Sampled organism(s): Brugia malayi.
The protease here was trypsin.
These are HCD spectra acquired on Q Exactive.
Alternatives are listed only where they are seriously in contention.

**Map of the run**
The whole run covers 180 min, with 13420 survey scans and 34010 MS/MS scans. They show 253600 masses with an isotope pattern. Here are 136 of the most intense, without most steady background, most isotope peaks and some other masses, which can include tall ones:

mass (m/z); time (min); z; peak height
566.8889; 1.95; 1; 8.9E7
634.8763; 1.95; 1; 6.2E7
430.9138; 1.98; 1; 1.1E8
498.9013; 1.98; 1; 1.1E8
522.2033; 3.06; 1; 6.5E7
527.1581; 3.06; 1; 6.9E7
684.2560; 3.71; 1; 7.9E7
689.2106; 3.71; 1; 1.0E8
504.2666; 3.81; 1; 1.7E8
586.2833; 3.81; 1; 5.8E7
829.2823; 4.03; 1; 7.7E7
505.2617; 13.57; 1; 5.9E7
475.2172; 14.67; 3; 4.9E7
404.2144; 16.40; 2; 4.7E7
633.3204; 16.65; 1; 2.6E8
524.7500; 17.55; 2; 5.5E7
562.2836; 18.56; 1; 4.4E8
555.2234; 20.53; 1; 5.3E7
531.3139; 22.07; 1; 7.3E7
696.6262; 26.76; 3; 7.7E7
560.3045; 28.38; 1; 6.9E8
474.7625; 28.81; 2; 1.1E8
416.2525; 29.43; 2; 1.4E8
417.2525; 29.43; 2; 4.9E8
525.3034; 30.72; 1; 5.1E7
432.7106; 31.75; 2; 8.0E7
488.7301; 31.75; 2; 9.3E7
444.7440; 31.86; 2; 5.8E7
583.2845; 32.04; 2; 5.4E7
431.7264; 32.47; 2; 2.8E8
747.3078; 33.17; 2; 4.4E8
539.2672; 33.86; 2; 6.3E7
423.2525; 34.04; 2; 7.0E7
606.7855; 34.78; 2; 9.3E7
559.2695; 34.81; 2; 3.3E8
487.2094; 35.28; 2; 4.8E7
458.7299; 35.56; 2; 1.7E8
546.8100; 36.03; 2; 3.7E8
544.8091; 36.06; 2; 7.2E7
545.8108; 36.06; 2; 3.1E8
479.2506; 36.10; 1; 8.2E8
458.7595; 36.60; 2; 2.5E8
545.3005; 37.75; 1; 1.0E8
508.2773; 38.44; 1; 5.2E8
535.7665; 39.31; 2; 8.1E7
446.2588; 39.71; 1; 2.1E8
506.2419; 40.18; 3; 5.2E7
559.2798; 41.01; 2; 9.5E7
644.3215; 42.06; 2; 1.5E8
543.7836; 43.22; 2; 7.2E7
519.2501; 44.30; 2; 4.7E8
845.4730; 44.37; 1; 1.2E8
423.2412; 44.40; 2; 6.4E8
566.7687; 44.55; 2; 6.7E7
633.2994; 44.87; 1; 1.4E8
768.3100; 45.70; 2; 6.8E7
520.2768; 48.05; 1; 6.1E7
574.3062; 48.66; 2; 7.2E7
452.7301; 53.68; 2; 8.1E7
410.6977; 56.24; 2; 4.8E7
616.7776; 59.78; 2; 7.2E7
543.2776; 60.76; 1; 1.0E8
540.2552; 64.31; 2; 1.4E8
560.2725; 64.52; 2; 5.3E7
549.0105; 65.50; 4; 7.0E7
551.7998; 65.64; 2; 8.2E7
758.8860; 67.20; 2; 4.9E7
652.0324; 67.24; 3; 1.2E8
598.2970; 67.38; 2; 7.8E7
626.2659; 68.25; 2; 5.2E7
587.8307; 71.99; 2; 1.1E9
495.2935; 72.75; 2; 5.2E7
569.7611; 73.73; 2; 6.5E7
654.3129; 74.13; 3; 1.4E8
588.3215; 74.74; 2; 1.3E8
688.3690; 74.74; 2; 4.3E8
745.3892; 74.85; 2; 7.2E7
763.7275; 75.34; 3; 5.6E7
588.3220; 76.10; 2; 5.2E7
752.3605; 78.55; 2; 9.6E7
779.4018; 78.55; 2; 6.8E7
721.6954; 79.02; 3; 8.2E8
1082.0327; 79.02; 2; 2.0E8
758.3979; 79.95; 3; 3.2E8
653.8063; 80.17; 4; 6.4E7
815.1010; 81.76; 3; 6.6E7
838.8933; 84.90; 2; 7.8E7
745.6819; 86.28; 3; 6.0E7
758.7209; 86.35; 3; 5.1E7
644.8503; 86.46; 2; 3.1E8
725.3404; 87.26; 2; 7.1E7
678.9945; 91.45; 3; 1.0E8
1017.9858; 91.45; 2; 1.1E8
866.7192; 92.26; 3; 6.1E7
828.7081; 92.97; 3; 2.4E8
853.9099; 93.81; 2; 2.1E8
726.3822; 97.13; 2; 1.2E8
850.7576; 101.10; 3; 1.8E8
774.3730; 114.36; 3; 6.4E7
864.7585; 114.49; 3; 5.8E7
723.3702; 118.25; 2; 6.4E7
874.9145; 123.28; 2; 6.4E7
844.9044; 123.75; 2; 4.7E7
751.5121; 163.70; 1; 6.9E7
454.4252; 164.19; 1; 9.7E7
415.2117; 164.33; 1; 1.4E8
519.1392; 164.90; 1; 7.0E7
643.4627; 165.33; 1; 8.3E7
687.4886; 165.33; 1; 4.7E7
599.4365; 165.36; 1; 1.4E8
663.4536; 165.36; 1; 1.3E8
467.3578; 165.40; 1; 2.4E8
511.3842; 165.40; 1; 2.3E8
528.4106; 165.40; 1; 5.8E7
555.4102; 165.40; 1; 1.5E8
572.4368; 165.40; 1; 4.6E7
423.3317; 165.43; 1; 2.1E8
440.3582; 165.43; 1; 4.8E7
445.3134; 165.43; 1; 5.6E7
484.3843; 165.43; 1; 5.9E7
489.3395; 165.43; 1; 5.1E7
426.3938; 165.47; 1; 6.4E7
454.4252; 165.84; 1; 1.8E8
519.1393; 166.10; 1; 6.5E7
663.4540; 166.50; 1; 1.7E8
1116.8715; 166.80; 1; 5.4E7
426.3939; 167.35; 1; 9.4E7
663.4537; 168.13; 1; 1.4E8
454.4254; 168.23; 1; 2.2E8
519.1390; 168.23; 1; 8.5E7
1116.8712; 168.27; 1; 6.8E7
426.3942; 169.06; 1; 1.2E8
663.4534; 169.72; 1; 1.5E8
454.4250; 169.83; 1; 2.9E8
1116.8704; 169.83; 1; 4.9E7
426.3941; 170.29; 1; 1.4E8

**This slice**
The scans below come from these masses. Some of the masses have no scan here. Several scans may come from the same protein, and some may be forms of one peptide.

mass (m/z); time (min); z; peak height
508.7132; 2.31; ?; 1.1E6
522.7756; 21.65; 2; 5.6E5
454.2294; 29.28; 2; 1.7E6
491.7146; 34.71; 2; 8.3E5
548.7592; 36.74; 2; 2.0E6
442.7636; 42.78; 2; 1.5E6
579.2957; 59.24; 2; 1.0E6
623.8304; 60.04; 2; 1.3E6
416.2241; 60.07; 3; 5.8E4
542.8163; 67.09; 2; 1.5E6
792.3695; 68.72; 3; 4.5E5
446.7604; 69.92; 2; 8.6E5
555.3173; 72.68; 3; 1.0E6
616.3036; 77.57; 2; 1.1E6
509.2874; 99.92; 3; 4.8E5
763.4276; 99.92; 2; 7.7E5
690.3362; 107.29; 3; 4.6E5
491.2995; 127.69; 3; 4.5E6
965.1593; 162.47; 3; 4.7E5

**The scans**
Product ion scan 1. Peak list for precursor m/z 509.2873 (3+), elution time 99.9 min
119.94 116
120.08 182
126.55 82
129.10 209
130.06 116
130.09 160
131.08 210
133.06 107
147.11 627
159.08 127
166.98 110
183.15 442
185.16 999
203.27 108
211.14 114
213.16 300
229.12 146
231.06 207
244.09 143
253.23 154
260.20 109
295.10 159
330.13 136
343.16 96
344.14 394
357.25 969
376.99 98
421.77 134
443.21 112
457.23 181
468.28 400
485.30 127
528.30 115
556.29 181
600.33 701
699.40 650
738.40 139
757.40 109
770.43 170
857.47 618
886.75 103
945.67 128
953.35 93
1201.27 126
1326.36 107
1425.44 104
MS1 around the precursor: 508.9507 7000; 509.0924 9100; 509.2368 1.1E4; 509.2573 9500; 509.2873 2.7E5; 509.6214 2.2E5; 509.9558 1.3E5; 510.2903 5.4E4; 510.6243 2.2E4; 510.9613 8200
Peptide candidates: {"LVDDLLSAVDQPLK": "very high"}
Protein: F-actin-capping protein subunit beta (bma-cap-2, A0A0H5S6L4)
Labelled peaks:
185.16 → a2
357.25 → y3
600.33 → y5
699.40 → y6
147.11 → y1
857.47 → y8
183.15 → internal-PL-CO
468.28 → y4-NH3
344.14 → internal-DDL
213.16 → b2
131.08 → internal-SA-CO
129.10 → y1-H2O
231.06 → internal-DD
457.23 → internal-DDLL
556.29 → b5
770.43 → y7
130.09 → y1-NH3
229.12 → internal-DL
244.09 → internal-DQ
738.40 → b7-H2O
330.13 → internal-VDD
485.30 → y4
159.08 → internal-SA
528.30 → a5
211.14 → internal-PL
443.21 → b4
260.20 → y2
343.16 → internal-VDQ

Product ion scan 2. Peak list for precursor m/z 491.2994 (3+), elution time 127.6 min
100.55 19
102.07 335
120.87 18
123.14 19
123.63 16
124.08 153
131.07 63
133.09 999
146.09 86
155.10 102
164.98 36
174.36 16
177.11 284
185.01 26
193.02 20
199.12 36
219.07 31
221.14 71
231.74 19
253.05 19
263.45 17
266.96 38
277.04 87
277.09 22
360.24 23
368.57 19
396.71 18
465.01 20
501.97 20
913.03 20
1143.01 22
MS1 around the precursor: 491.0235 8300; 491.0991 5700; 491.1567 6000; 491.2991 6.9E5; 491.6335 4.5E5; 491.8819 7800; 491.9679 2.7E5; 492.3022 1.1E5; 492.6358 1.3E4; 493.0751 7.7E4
Peptide candidates: unidentified

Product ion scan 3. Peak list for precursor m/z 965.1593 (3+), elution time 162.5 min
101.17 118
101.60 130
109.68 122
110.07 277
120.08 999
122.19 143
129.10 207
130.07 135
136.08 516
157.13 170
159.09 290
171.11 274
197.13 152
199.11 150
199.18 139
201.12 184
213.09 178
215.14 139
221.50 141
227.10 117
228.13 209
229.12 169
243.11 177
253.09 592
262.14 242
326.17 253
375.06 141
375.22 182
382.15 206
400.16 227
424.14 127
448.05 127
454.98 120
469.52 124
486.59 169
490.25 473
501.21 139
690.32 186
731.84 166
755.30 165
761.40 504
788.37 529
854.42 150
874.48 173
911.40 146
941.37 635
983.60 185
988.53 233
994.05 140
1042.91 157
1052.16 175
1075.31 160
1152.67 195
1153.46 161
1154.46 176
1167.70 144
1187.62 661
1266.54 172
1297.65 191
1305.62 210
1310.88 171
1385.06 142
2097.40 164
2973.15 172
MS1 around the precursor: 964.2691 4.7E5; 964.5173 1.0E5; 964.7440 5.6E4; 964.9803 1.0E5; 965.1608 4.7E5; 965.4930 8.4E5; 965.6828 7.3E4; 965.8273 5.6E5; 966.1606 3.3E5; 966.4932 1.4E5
Peptide candidates: {"HDFPEEWPDLITILAQNLTGIDLDK": "very high"}
Protein: Exportin-2 (bma-xpo-2, A0A0J9XM89)
Labelled peaks:
120.08 → F immonium
1187.62 → y11
941.37 → b7
253.09 → b2
788.37 → b13-H2O++
761.40 → y7
490.25 → y4
159.09 → W immonium
110.07 → H immonium
171.11 → internal-GI
326.17 → internal-PDL
262.14 → y2
988.53 → y9
400.16 → b3
228.13 → internal-NL
129.10 → y1-H2O
382.15 → b3-H2O
690.32 → b11++
201.12 → internal-DL-CO
375.22 → y3
213.09 → internal-PD
243.11 → internal-QN
1154.46 → b9 M+1
874.48 → y8
1266.54 → b10
229.12 → internal-DL
731.84 → b12-H2O++
755.30 → b6
1153.46 → b9
197.13 → internal-IT-H2O
199.11 → internal-PE-CO
215.14 → internal-IT
227.10 → internal-PE

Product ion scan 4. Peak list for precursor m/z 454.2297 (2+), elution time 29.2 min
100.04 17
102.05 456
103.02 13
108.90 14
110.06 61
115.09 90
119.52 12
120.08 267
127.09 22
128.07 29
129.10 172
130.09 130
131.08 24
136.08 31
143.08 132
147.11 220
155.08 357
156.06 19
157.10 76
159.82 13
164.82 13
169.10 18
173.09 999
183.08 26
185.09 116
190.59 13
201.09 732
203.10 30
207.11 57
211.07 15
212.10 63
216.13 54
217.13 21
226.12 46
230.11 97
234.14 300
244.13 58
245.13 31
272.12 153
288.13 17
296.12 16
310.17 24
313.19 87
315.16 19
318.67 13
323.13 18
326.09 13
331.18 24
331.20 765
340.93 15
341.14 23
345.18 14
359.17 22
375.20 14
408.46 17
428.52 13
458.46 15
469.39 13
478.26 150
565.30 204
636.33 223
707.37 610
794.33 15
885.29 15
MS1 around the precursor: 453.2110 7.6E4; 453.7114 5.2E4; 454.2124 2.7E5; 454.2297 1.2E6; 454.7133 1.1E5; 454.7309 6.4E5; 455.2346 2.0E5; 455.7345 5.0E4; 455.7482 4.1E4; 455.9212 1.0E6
Peptide candidates: {"AEAASFPSK": "very high"}
Protein: Bm6388 (Bm6388, A0A0J9XW95)
Labelled peaks:
173.09 → a2
331.20 → y3
201.09 → b2
707.37 → y7
102.05 → E immonium
234.14 → y2
120.08 → F immonium
636.33 → y6
147.11 → y1
565.30 → y5
129.10 → y1-H2O
272.12 → b3
478.26 → y4
143.08 → internal-AA
130.09 → y1-NH3
185.09 → internal-PS
230.11 → internal-AAS
115.09 → internal-AA-CO
313.19 → y3-H2O
157.10 → internal-PS-CO
212.10 → internal-AAS-H2O
244.13 → a3
216.13 → y2-H2O
245.13 → internal-FP
183.08 → b2-H2O
217.13 → internal-FP-CO
345.18 → y7-H2O++
318.67 → y6++

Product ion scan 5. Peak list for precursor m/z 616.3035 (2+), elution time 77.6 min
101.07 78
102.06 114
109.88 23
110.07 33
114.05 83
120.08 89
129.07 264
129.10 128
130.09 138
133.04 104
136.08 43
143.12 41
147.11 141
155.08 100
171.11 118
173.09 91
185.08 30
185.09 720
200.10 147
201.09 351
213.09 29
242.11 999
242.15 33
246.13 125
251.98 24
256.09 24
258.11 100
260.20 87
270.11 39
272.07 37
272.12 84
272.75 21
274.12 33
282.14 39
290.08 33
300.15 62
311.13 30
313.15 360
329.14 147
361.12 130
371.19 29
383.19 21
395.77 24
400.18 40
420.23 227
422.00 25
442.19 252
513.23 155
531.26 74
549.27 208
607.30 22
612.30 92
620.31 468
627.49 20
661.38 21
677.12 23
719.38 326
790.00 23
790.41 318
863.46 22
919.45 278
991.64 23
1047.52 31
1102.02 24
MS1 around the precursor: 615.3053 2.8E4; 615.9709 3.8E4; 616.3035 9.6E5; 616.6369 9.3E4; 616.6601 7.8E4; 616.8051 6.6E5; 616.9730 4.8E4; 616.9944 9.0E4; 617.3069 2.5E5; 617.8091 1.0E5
Peptide candidates: {"(+42.01)-AAGAEAVAEC(+57.02)LK": "very high"}
Protein: Exportin-2 (bma-xpo-2, A0A0J9XM89)
Labelled peaks:
242.11 → b3
185.09 → b2
620.31 → y5
313.15 → b4
201.09 → internal-AE
719.38 → y6
790.41 → y7
919.45 → y8
129.07 → internal-AG
442.19 → b5
420.23 → y3
549.27 → y4
513.23 → b6
329.14 → internal-AGAE
200.10 → internal-AGA
147.11 → y1
130.09 → y1-NH3
361.12 → internal-AEC(+57.02)
129.10 → y1-H2O
246.13 → internal-C(+57.02)L-CO
171.11 → internal-AV
102.06 → E immonium
133.04 → C(cam) immonium
258.11 → internal-GAE
612.30 → b7
173.09 → internal-AE-CO
260.20 → y2
272.12 → internal-AEA
114.05 → b1
101.07 → internal-AG-CO
531.26 → y4-H2O
300.15 → internal-EAV
143.12 → internal-AV-CO
282.14 → internal-EAV-H2O
272.07 → internal-EC(+57.02)-H2O
274.12 → internal-C(+57.02)L
290.08 → internal-EC(+57.02)
242.15 → internal-AVA
1047.52 → y10
371.19 → internal-AEAV
607.30 → parent-H2O++

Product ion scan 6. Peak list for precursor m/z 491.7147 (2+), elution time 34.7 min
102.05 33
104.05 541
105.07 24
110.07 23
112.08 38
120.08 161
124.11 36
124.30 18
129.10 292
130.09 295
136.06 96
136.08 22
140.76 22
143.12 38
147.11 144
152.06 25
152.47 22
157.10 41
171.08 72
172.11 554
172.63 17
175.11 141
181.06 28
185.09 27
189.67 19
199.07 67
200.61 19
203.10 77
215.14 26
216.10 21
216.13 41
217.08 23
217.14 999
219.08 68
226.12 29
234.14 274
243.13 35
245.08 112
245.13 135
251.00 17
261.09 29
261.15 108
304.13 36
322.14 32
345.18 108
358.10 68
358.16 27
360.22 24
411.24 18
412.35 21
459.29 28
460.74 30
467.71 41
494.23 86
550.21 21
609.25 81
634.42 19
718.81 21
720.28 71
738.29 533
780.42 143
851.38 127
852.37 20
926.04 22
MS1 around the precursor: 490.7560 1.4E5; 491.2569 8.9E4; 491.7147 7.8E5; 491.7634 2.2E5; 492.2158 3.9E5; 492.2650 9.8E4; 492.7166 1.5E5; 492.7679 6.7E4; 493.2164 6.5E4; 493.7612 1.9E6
Peptide candidates: {"MIEDMESK": "very high"}
Protein: F-actin-capping protein subunit beta (bma-cap-2, A0A0H5S6L4)
Labelled peaks:
217.14 → a2
104.05 → M immonium
738.29 → y6
130.09 → y1-NH3
129.10 → y1-H2O
234.14 → y2
147.11 → y1
245.13 → b2
851.38 → y7
245.08 → internal-ED
345.18 → y3-H2O
494.23 → y4
609.25 → y5
720.28 → y6-H2O
199.07 → internal-ES-H2O
216.13 → y2-H2O
243.13 → internal-IE
102.05 → E immonium
261.09 → internal-ME
358.16 → internal-IED
215.14 → internal-IE-CO
217.08 → internal-ES

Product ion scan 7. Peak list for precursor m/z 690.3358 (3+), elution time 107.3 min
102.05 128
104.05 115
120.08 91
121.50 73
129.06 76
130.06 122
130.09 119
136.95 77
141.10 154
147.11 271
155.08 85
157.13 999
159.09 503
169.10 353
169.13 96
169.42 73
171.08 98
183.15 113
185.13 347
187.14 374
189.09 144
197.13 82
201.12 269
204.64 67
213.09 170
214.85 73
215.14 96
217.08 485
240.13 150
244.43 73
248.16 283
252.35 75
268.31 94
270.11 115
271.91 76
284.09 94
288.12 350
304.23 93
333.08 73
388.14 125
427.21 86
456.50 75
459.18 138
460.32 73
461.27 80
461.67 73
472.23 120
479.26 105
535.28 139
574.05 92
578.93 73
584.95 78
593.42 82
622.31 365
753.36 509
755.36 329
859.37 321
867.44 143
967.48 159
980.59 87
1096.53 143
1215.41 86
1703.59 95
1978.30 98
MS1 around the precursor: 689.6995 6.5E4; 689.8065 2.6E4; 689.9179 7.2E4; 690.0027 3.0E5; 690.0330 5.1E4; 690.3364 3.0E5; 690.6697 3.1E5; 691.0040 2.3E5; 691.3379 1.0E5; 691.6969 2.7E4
Peptide candidates: {"ALSEASGQDIETLMSTWTK isolated at M+1": "very high"}
Protein: Aminopeptidase (bma-pam-1, A0A0H5S2I9)
Labelled peaks:
157.13 → a2
753.36 → y6
159.09 → W immonium
217.08 → internal-SE
187.14 → internal-TL-CO
622.31 → y5
288.12 → internal-SEA
185.13 → b2
755.36 → y13++
859.37 → b9
248.16 → y2
147.11 → y1
201.12 → internal-LS
967.48 → y8
189.09 → internal-ST
1096.53 → y9
535.28 → y4
102.05 → E immonium
388.14 → internal-SGQD
472.23 → b5
130.09 → y1-NH3
270.11 → internal-SEA-H2O
104.05 → M immonium
171.08 → internal-ST-H2O
215.14 → internal-TL
197.13 → internal-TL-H2O

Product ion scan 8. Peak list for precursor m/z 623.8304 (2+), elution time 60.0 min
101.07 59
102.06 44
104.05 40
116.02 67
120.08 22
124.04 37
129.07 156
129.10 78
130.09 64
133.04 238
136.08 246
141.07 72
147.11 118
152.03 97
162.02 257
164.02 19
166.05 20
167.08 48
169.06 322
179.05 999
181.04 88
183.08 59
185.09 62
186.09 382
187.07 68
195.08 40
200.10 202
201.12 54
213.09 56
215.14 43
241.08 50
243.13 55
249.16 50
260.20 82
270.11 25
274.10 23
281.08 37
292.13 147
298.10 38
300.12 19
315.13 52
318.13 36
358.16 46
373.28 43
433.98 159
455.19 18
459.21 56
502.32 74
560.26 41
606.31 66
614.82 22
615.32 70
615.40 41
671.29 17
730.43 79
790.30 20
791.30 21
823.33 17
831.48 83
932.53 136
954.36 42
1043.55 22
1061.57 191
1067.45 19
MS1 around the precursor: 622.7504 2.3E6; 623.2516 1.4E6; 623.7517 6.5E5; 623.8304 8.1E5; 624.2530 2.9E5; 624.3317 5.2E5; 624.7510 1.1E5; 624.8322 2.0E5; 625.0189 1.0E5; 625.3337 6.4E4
Peptide candidates: {"GQETTDIEILK": "very high"}
Protein: Aminopeptidase (bma-pam-1, A0A0H5S2I9)
Labelled peaks:
186.09 → b2
169.06 → b2-NH3
1061.57 → y9
932.53 → y8
147.11 → y1
831.48 → y7
260.20 → y2
730.43 → y6
129.10 → y1-H2O
502.32 → y4
615.32 → parent-NH3++
130.09 → y1-NH3
101.07 → Q immonium
459.21 → internal-TDIE
315.13 → b3
358.16 → internal-DIE
102.06 → E immonium
373.28 → y3
615.40 → y5
298.10 → b3-NH3
318.13 → internal-TTD
1043.55 → y9-H2O
614.82 → parent-H2O++
300.12 → internal-TTD-H2O

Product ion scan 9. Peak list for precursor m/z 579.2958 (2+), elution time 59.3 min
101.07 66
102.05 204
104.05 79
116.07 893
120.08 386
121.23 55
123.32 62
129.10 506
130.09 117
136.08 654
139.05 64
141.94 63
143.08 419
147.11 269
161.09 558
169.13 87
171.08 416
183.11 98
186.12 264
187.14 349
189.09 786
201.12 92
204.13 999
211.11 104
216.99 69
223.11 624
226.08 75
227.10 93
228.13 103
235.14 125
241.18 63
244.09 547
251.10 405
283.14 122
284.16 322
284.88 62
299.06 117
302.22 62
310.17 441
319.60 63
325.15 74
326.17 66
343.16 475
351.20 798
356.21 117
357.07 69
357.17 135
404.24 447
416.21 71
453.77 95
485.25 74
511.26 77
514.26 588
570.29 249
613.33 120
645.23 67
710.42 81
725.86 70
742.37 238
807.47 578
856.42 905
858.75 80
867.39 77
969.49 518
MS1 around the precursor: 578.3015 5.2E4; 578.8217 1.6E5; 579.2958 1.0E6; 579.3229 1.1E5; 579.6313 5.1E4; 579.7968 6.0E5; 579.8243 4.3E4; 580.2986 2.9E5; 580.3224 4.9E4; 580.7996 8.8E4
Peptide candidates: {"STLNEVYFGK": "very high"}
Protein: F-actin-capping protein subunit beta (bma-cap-2, A0A0H5S6L4)
Labelled peaks:
204.13 → y2
856.42 → y7
351.20 → y3
189.09 → b2
136.08 → Y immonium
514.26 → y4
161.09 → a2
244.09 → internal-NE
969.49 → y8
129.10 → y1-H2O
343.16 → internal-NEV
171.08 → b2-H2O
120.08 → F immonium
284.16 → b3-H2O
147.11 → y1
186.12 → y2-H2O
570.29 → parent-H2O++
742.37 → y6
102.05 → E immonium
357.17 → internal-LNE
613.33 → y5
130.09 → y1-NH3
228.13 → internal-LN
226.08 → internal-NE-H2O
325.15 → internal-NEV-H2O
485.25 → y8++
416.21 → b4

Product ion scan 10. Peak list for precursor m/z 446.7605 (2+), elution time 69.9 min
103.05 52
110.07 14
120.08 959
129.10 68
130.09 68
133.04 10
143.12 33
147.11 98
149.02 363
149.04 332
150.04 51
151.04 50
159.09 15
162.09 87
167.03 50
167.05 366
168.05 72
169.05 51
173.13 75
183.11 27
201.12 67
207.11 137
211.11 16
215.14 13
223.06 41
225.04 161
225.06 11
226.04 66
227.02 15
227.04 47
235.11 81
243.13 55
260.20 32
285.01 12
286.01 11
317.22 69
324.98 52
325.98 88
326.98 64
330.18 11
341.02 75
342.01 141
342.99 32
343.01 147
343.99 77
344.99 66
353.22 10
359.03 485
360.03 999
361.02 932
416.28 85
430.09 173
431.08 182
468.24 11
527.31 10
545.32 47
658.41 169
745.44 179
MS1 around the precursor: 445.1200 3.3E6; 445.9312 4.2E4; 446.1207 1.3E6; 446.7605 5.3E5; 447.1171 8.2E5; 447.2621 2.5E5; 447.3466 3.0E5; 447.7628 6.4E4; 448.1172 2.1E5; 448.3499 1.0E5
Peptide candidates: {"FSLEVGIK": "very high"}
Protein: Aminopeptidase (bma-pam-1, A0A0H5S2I9)
Labelled peaks:
120.08 → F immonium
745.44 → y7
658.41 → y6
207.11 → a2
147.11 → y1
416.28 → y4
235.11 → b2
317.22 → y3
129.10 → y1-H2O
130.09 → y1-NH3
545.32 → y5
260.20 → y2
330.18 → b3-H2O
527.31 → y5-H2O

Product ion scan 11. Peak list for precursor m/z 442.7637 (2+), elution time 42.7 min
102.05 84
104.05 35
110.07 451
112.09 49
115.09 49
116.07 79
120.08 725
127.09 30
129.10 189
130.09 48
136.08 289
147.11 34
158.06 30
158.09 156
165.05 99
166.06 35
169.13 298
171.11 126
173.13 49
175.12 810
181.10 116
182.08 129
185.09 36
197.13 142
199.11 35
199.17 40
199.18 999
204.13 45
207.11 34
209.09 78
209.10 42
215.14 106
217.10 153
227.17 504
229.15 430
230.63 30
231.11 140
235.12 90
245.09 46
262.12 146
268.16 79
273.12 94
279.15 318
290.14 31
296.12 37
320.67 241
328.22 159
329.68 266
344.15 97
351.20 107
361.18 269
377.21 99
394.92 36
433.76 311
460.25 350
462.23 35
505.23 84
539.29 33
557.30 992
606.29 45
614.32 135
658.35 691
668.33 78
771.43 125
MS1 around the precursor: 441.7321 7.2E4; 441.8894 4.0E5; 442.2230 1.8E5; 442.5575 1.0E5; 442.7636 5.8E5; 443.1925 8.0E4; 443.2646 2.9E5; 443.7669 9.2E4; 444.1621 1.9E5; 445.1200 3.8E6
Peptide candidates: {"ILTPVADR": "very high"}
Protein: Aminopeptidase (bma-pam-1, A0A0H5S2I9)
Labelled peaks:
199.18 → a2
557.30 → y5
175.12 → y1
658.35 → y6
227.17 → b2
460.25 → y4
279.15 → y5++
433.76 → parent-H2O++
169.13 → internal-PV-CO
361.18 → y3
329.68 → y6++
320.67 → y6-H2O++
328.22 → b3
158.09 → y1-NH3
197.13 → internal-PV
171.11 → internal-VA
771.43 → y7
181.10 → internal-TP-H2O
215.14 → internal-LT
377.21 → y7-H2O++
344.15 → y3-NH3
273.12 → y2-NH3
268.16 → internal-PVA
112.09 → R-NH3 immonium
199.11 → internal-TP
539.29 → y5-H2O
290.14 → y2
230.63 → y4++

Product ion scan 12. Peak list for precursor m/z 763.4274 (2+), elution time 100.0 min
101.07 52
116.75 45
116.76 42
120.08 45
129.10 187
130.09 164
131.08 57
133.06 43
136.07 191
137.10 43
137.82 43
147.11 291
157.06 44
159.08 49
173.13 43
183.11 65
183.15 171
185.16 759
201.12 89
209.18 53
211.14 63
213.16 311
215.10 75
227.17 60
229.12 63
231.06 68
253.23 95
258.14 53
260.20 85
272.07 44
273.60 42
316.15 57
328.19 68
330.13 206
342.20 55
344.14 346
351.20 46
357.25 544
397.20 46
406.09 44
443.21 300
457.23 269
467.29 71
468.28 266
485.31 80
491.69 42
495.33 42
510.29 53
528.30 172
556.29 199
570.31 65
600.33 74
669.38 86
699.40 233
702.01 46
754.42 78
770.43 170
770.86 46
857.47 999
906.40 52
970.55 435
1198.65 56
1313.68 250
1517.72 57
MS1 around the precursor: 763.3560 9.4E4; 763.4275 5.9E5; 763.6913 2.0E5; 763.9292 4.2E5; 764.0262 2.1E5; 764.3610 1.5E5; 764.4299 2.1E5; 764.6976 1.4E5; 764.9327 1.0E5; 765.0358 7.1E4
Same neutral mass as scan 1, in a different charge state and at about the same time. The peaks in common include that scan's y1, y2, y3, y4, y5, y6, y7 and y8.
Peptide candidates: {"LVDDLLSAVDQPLK": "very high"}
Protein: F-actin-capping protein subunit beta (bma-cap-2, A0A0H5S6L4)
Labelled peaks:
857.47 → y8
185.16 → a2
357.25 → y3
970.55 → y9
344.14 → internal-DDL
213.16 → b2
443.21 → b4
147.11 → y1
457.23 → internal-DDLL
468.28 → y4-NH3
1313.68 → y12
699.40 → y6
330.13 → internal-VDD
556.29 → b5
129.10 → y1-H2O
528.30 → a5
183.15 → internal-PL-CO
770.43 → y7
130.09 → y1-NH3
201.12 → internal-LS
669.38 → b6
260.20 → y2
485.31 → y4
754.42 → parent-H2O++
215.10 → internal-VD
600.33 → y5
467.29 → y4-H2O
231.06 → internal-DD
328.19 → b3
183.11 → internal-LS-H2O
211.14 → internal-PL
229.12 → internal-DL
227.17 → internal-LL
131.08 → internal-SA-CO
1198.65 → y11
342.20 → internal-DLL
258.14 → internal-SAV
101.07 → Q immonium
159.08 → internal-SA
173.13 → internal-LS-CO

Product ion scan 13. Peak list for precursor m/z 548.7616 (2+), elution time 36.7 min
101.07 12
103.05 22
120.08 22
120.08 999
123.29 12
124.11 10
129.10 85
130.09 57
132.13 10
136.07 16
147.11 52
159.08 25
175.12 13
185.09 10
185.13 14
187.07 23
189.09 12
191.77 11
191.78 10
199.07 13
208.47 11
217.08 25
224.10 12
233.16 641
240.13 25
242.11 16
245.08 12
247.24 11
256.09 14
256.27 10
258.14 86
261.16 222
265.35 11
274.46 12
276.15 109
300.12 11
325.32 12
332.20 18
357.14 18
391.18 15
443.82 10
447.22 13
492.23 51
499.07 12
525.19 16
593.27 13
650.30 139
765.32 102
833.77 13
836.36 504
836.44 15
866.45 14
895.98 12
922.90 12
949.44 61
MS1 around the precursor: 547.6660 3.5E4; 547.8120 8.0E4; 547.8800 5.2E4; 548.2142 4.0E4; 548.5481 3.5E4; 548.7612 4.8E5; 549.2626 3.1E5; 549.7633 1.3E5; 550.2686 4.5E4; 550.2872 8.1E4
Peptide candidates: {"FLADGTTDEK": "very high"}
Protein: Aminopeptidase (bma-pam-1, A0A0H5S2I9)
Labelled peaks:
120.08 → F immonium
233.16 → a2
836.36 → y8
261.16 → b2
650.30 → y6
276.15 → y2
765.32 → y7
258.14 → y2-H2O
129.10 → y1-H2O
949.44 → y9
130.09 → y1-NH3
147.11 → y1
492.23 → y4
159.08 → internal-GT
217.08 → internal-TD
187.07 → internal-AD
332.20 → b3
391.18 → y3
185.13 → internal-LA
447.22 → b4
593.27 → y5
199.07 → internal-TD-H2O
189.09 → internal-TD-CO
245.08 → internal-DE

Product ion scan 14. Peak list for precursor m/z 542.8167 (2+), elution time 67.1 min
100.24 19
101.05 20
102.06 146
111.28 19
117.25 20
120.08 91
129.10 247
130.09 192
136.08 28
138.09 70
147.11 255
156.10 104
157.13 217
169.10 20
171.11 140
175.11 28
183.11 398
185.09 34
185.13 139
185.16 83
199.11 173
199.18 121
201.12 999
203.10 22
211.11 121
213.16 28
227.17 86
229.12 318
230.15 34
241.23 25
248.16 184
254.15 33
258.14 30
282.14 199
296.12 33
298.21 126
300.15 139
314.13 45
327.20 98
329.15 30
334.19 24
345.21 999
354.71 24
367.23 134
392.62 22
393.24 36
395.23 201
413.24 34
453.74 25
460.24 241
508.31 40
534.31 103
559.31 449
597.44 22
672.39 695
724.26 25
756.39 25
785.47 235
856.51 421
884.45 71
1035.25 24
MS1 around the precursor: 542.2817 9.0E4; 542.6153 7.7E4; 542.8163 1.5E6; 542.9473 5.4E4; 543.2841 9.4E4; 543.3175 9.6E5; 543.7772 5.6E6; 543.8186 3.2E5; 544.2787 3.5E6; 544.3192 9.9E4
Peptide candidates: {"EVALLVDPTK": "very high"}
Protein: Aminopeptidase (bma-pam-1, A0A0H5S2I9)
Labelled peaks:
201.12 → a2
345.21 → y3
672.39 → y6
559.31 → y5
856.51 → y8
229.12 → b2
147.11 → y1
129.10 → y1-H2O
460.24 → y4
785.47 → y7
157.13 → internal-AL-CO
395.23 → b4-H2O
282.14 → b3-H2O
130.09 → y1-NH3
248.16 → y2
199.11 → internal-PT
102.06 → a1
171.11 → internal-VA
300.15 → b3
185.13 → internal-AL
298.21 → internal-ALL
199.18 → internal-LL-CO
211.11 → b2-H2O
534.31 → parent-NH3++
327.20 → y3-H2O
227.17 → internal-LL
185.16 → internal-LV-CO
314.13 → internal-DPT
508.31 → b5-H2O
393.24 → y7++
230.15 → y2-H2O
413.24 → b4
296.12 → internal-DPT-H2O
213.16 → internal-LV

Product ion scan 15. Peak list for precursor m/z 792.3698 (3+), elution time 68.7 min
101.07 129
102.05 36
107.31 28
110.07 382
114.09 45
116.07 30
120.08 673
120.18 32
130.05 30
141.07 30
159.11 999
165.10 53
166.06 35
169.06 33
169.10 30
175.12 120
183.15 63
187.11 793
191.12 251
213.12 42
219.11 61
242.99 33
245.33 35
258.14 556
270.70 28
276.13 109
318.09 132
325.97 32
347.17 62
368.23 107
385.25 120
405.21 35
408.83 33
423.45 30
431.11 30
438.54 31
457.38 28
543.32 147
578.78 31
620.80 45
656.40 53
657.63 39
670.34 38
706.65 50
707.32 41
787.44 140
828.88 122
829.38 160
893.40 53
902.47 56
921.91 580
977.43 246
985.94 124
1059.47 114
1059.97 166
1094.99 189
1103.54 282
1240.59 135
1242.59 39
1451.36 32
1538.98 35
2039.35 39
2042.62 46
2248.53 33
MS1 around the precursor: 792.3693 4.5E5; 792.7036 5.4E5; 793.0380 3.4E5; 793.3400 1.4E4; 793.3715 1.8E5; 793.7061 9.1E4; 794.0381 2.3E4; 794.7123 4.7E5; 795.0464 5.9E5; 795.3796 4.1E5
Peptide candidates: {"SVAFQGESDDVHSNDMLGTPIR": "very high"}
Protein: Uncharacterized protein (Bm8094, A0A4E9F1H1)
Labelled peaks:
159.11 → a2
187.11 → b2
120.08 → F immonium
921.91 → y17++
258.14 → b3
110.07 → H immonium
1103.54 → y10
191.12 → internal-AF-CO
977.43 → y18-NH3++
1094.99 → y20++
1059.97 → y19++ M+1
829.38 → y15++ M+1
543.32 → y5
787.44 → y7
1240.59 → y11
318.09 → internal-SDD
101.07 → Q immonium
985.94 → y18++
828.88 → y15++
385.25 → y3
175.12 → y1
1059.47 → y19++
276.13 → internal-FQ
368.23 → y3-NH3
347.17 → internal-AFQ
219.11 → internal-AF
902.47 → y8
893.40 → y16++
656.40 → y6
706.65 → y19+++
620.80 → y11++
670.34 → y12++
102.05 → E immonium
405.21 → b4
169.10 → b2-H2O

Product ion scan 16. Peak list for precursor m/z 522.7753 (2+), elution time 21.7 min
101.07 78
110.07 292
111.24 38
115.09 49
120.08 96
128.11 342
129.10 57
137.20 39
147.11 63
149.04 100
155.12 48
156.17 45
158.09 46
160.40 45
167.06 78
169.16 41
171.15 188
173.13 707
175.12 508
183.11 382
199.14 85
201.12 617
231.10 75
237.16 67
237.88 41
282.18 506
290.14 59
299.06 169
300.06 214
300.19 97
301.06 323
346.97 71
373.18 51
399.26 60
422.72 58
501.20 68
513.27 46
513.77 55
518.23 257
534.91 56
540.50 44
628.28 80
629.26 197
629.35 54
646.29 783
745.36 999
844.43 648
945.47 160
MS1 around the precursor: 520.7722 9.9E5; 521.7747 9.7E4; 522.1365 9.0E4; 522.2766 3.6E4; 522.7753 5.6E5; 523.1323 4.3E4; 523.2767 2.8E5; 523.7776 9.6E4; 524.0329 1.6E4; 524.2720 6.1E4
Peptide candidates: {"VTVVQNNDR": "very high"}
Protein: Uncharacterized protein (Bm8094, A0A4E9F1H1)
Labelled peaks:
745.36 → y6
646.29 → y5
173.13 → a2
844.43 → y7
201.12 → b2
175.12 → y1
282.18 → b3-H2O
183.11 → b2-H2O
518.23 → y4
629.26 → y5-NH3
171.15 → internal-VV-CO
945.47 → y8
300.19 → b3
199.14 → internal-VV
628.28 → y5-H2O
101.07 → Q immonium
501.20 → y4-NH3
399.26 → b4
290.14 → y2
422.72 → y7++
513.77 → parent-H2O++
373.18 → y6++
158.09 → y1-NH3

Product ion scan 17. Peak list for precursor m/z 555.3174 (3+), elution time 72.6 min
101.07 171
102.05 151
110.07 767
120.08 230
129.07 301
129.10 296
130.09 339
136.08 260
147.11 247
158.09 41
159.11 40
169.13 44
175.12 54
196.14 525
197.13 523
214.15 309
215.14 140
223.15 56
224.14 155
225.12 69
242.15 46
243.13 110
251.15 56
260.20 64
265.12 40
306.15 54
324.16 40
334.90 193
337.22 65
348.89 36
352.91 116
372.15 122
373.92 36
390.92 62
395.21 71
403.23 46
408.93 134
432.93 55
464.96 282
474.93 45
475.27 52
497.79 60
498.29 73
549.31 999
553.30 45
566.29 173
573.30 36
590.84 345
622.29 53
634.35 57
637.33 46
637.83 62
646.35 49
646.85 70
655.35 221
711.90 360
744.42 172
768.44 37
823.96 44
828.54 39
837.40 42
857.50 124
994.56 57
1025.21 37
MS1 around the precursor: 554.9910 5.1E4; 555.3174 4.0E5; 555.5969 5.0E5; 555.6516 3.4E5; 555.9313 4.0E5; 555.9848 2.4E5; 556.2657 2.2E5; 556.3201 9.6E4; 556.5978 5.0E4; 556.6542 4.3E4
Peptide candidates: {"QIIESVHLNEQLLK": "very high"}
Protein: Aminopeptidase (bma-pam-1, A0A0H5S2I9)
Labelled peaks:
549.31 → parent-H2O+++
110.07 → H immonium
711.90 → y12++
590.84 → y10++
130.09 → y1-NH3
214.15 → a2
129.10 → y1-H2O
147.11 → y1
655.35 → y11++
744.42 → y6
101.07 → a1
224.14 → b2-H2O
102.05 → E immonium
215.14 → internal-IE-CO
857.50 → y7
372.15 → internal-NEQ
243.13 → internal-IE
498.29 → y8++ M+1
395.21 → b7-H2O++
646.85 → y11-NH3++
225.12 → b2-NH3
337.22 → b3-H2O
260.20 → y2
637.83 → b11-H2O++ M+1
497.79 → y8++
994.56 → y8
251.15 → internal-HL
223.15 → internal-HL-CO
306.15 → internal-SVH-H2O
475.27 → y12+++ M+1
646.35 → y11-H2O++
637.33 → b11-H2O++
242.15 → b2
553.30 → b5-H2O
474.93 → y12+++
324.16 → internal-SVH
768.44 → y13++
573.30 → b10-H2O++

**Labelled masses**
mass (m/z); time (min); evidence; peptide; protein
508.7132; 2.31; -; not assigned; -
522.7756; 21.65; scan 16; VTVVQNNDR; Uncharacterized protein (A0A4E9F1H1)
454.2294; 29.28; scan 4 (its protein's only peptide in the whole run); AEAASFPSK; Bm6388 (A0A0J9XW95) (rests on one peptide)
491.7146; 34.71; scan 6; MIEDMESK; bma-cap-2
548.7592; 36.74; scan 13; FLADGTTDEK; bma-pam-1
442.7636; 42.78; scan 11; ILTPVADR; bma-pam-1
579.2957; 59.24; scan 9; STLNEVYFGK; bma-cap-2
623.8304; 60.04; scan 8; GQETTDIEILK; bma-pam-1
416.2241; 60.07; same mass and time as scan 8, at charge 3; GQETTDIEILK; bma-pam-1
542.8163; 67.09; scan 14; EVALLVDPTK; bma-pam-1
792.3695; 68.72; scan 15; SVAFQGESDDVHSNDMLGTPIR; Uncharacterized protein (A0A4E9F1H1)
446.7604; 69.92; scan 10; FSLEVGIK; bma-pam-1
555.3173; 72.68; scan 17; QIIESVHLNEQLLK; bma-pam-1
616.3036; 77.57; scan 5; (+42.01)-AAGAEAVAEC(+57.02)LK; bma-xpo-2
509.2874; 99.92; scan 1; LVDDLLSAVDQPLK; bma-cap-2
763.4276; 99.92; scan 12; LVDDLLSAVDQPLK; bma-cap-2
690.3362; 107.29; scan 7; ALSEASGQDIETLMSTWTK isolated at M+1; bma-pam-1
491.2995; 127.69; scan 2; not assigned; -
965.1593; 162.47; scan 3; HDFPEEWPDLITILAQNLTGIDLDK; bma-xpo-2

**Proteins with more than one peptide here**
- Scans 1, 6, 9 and 12: 3 peptides of F-actin-capping protein subunit beta (bma-cap-2, A0A0H5S6L4). These scans cover residues 35-48, 217-224 and 227-236 of its 269 residues.
- Scans 3 and 5: 2 peptides of Exportin-2 (bma-xpo-2, A0A0J9XM89). These scans cover residues 2-13 and 118-142 of its 981 residues.
- Scans 7, 8, 10, 11, 13, 14 and 17: 7 peptides of Aminopeptidase (bma-pam-1, A0A0H5S2I9). These scans cover residues 65-75, 264-271, 312-321, 465-483, 510-519, 667-674 and 877-890 of its 905 residues.
- Scans 15 and 16: 2 peptides of Uncharacterized protein (Bm8094, A0A4E9F1H1). These scans cover residues 196-204 and 714-735 of its 743 residues.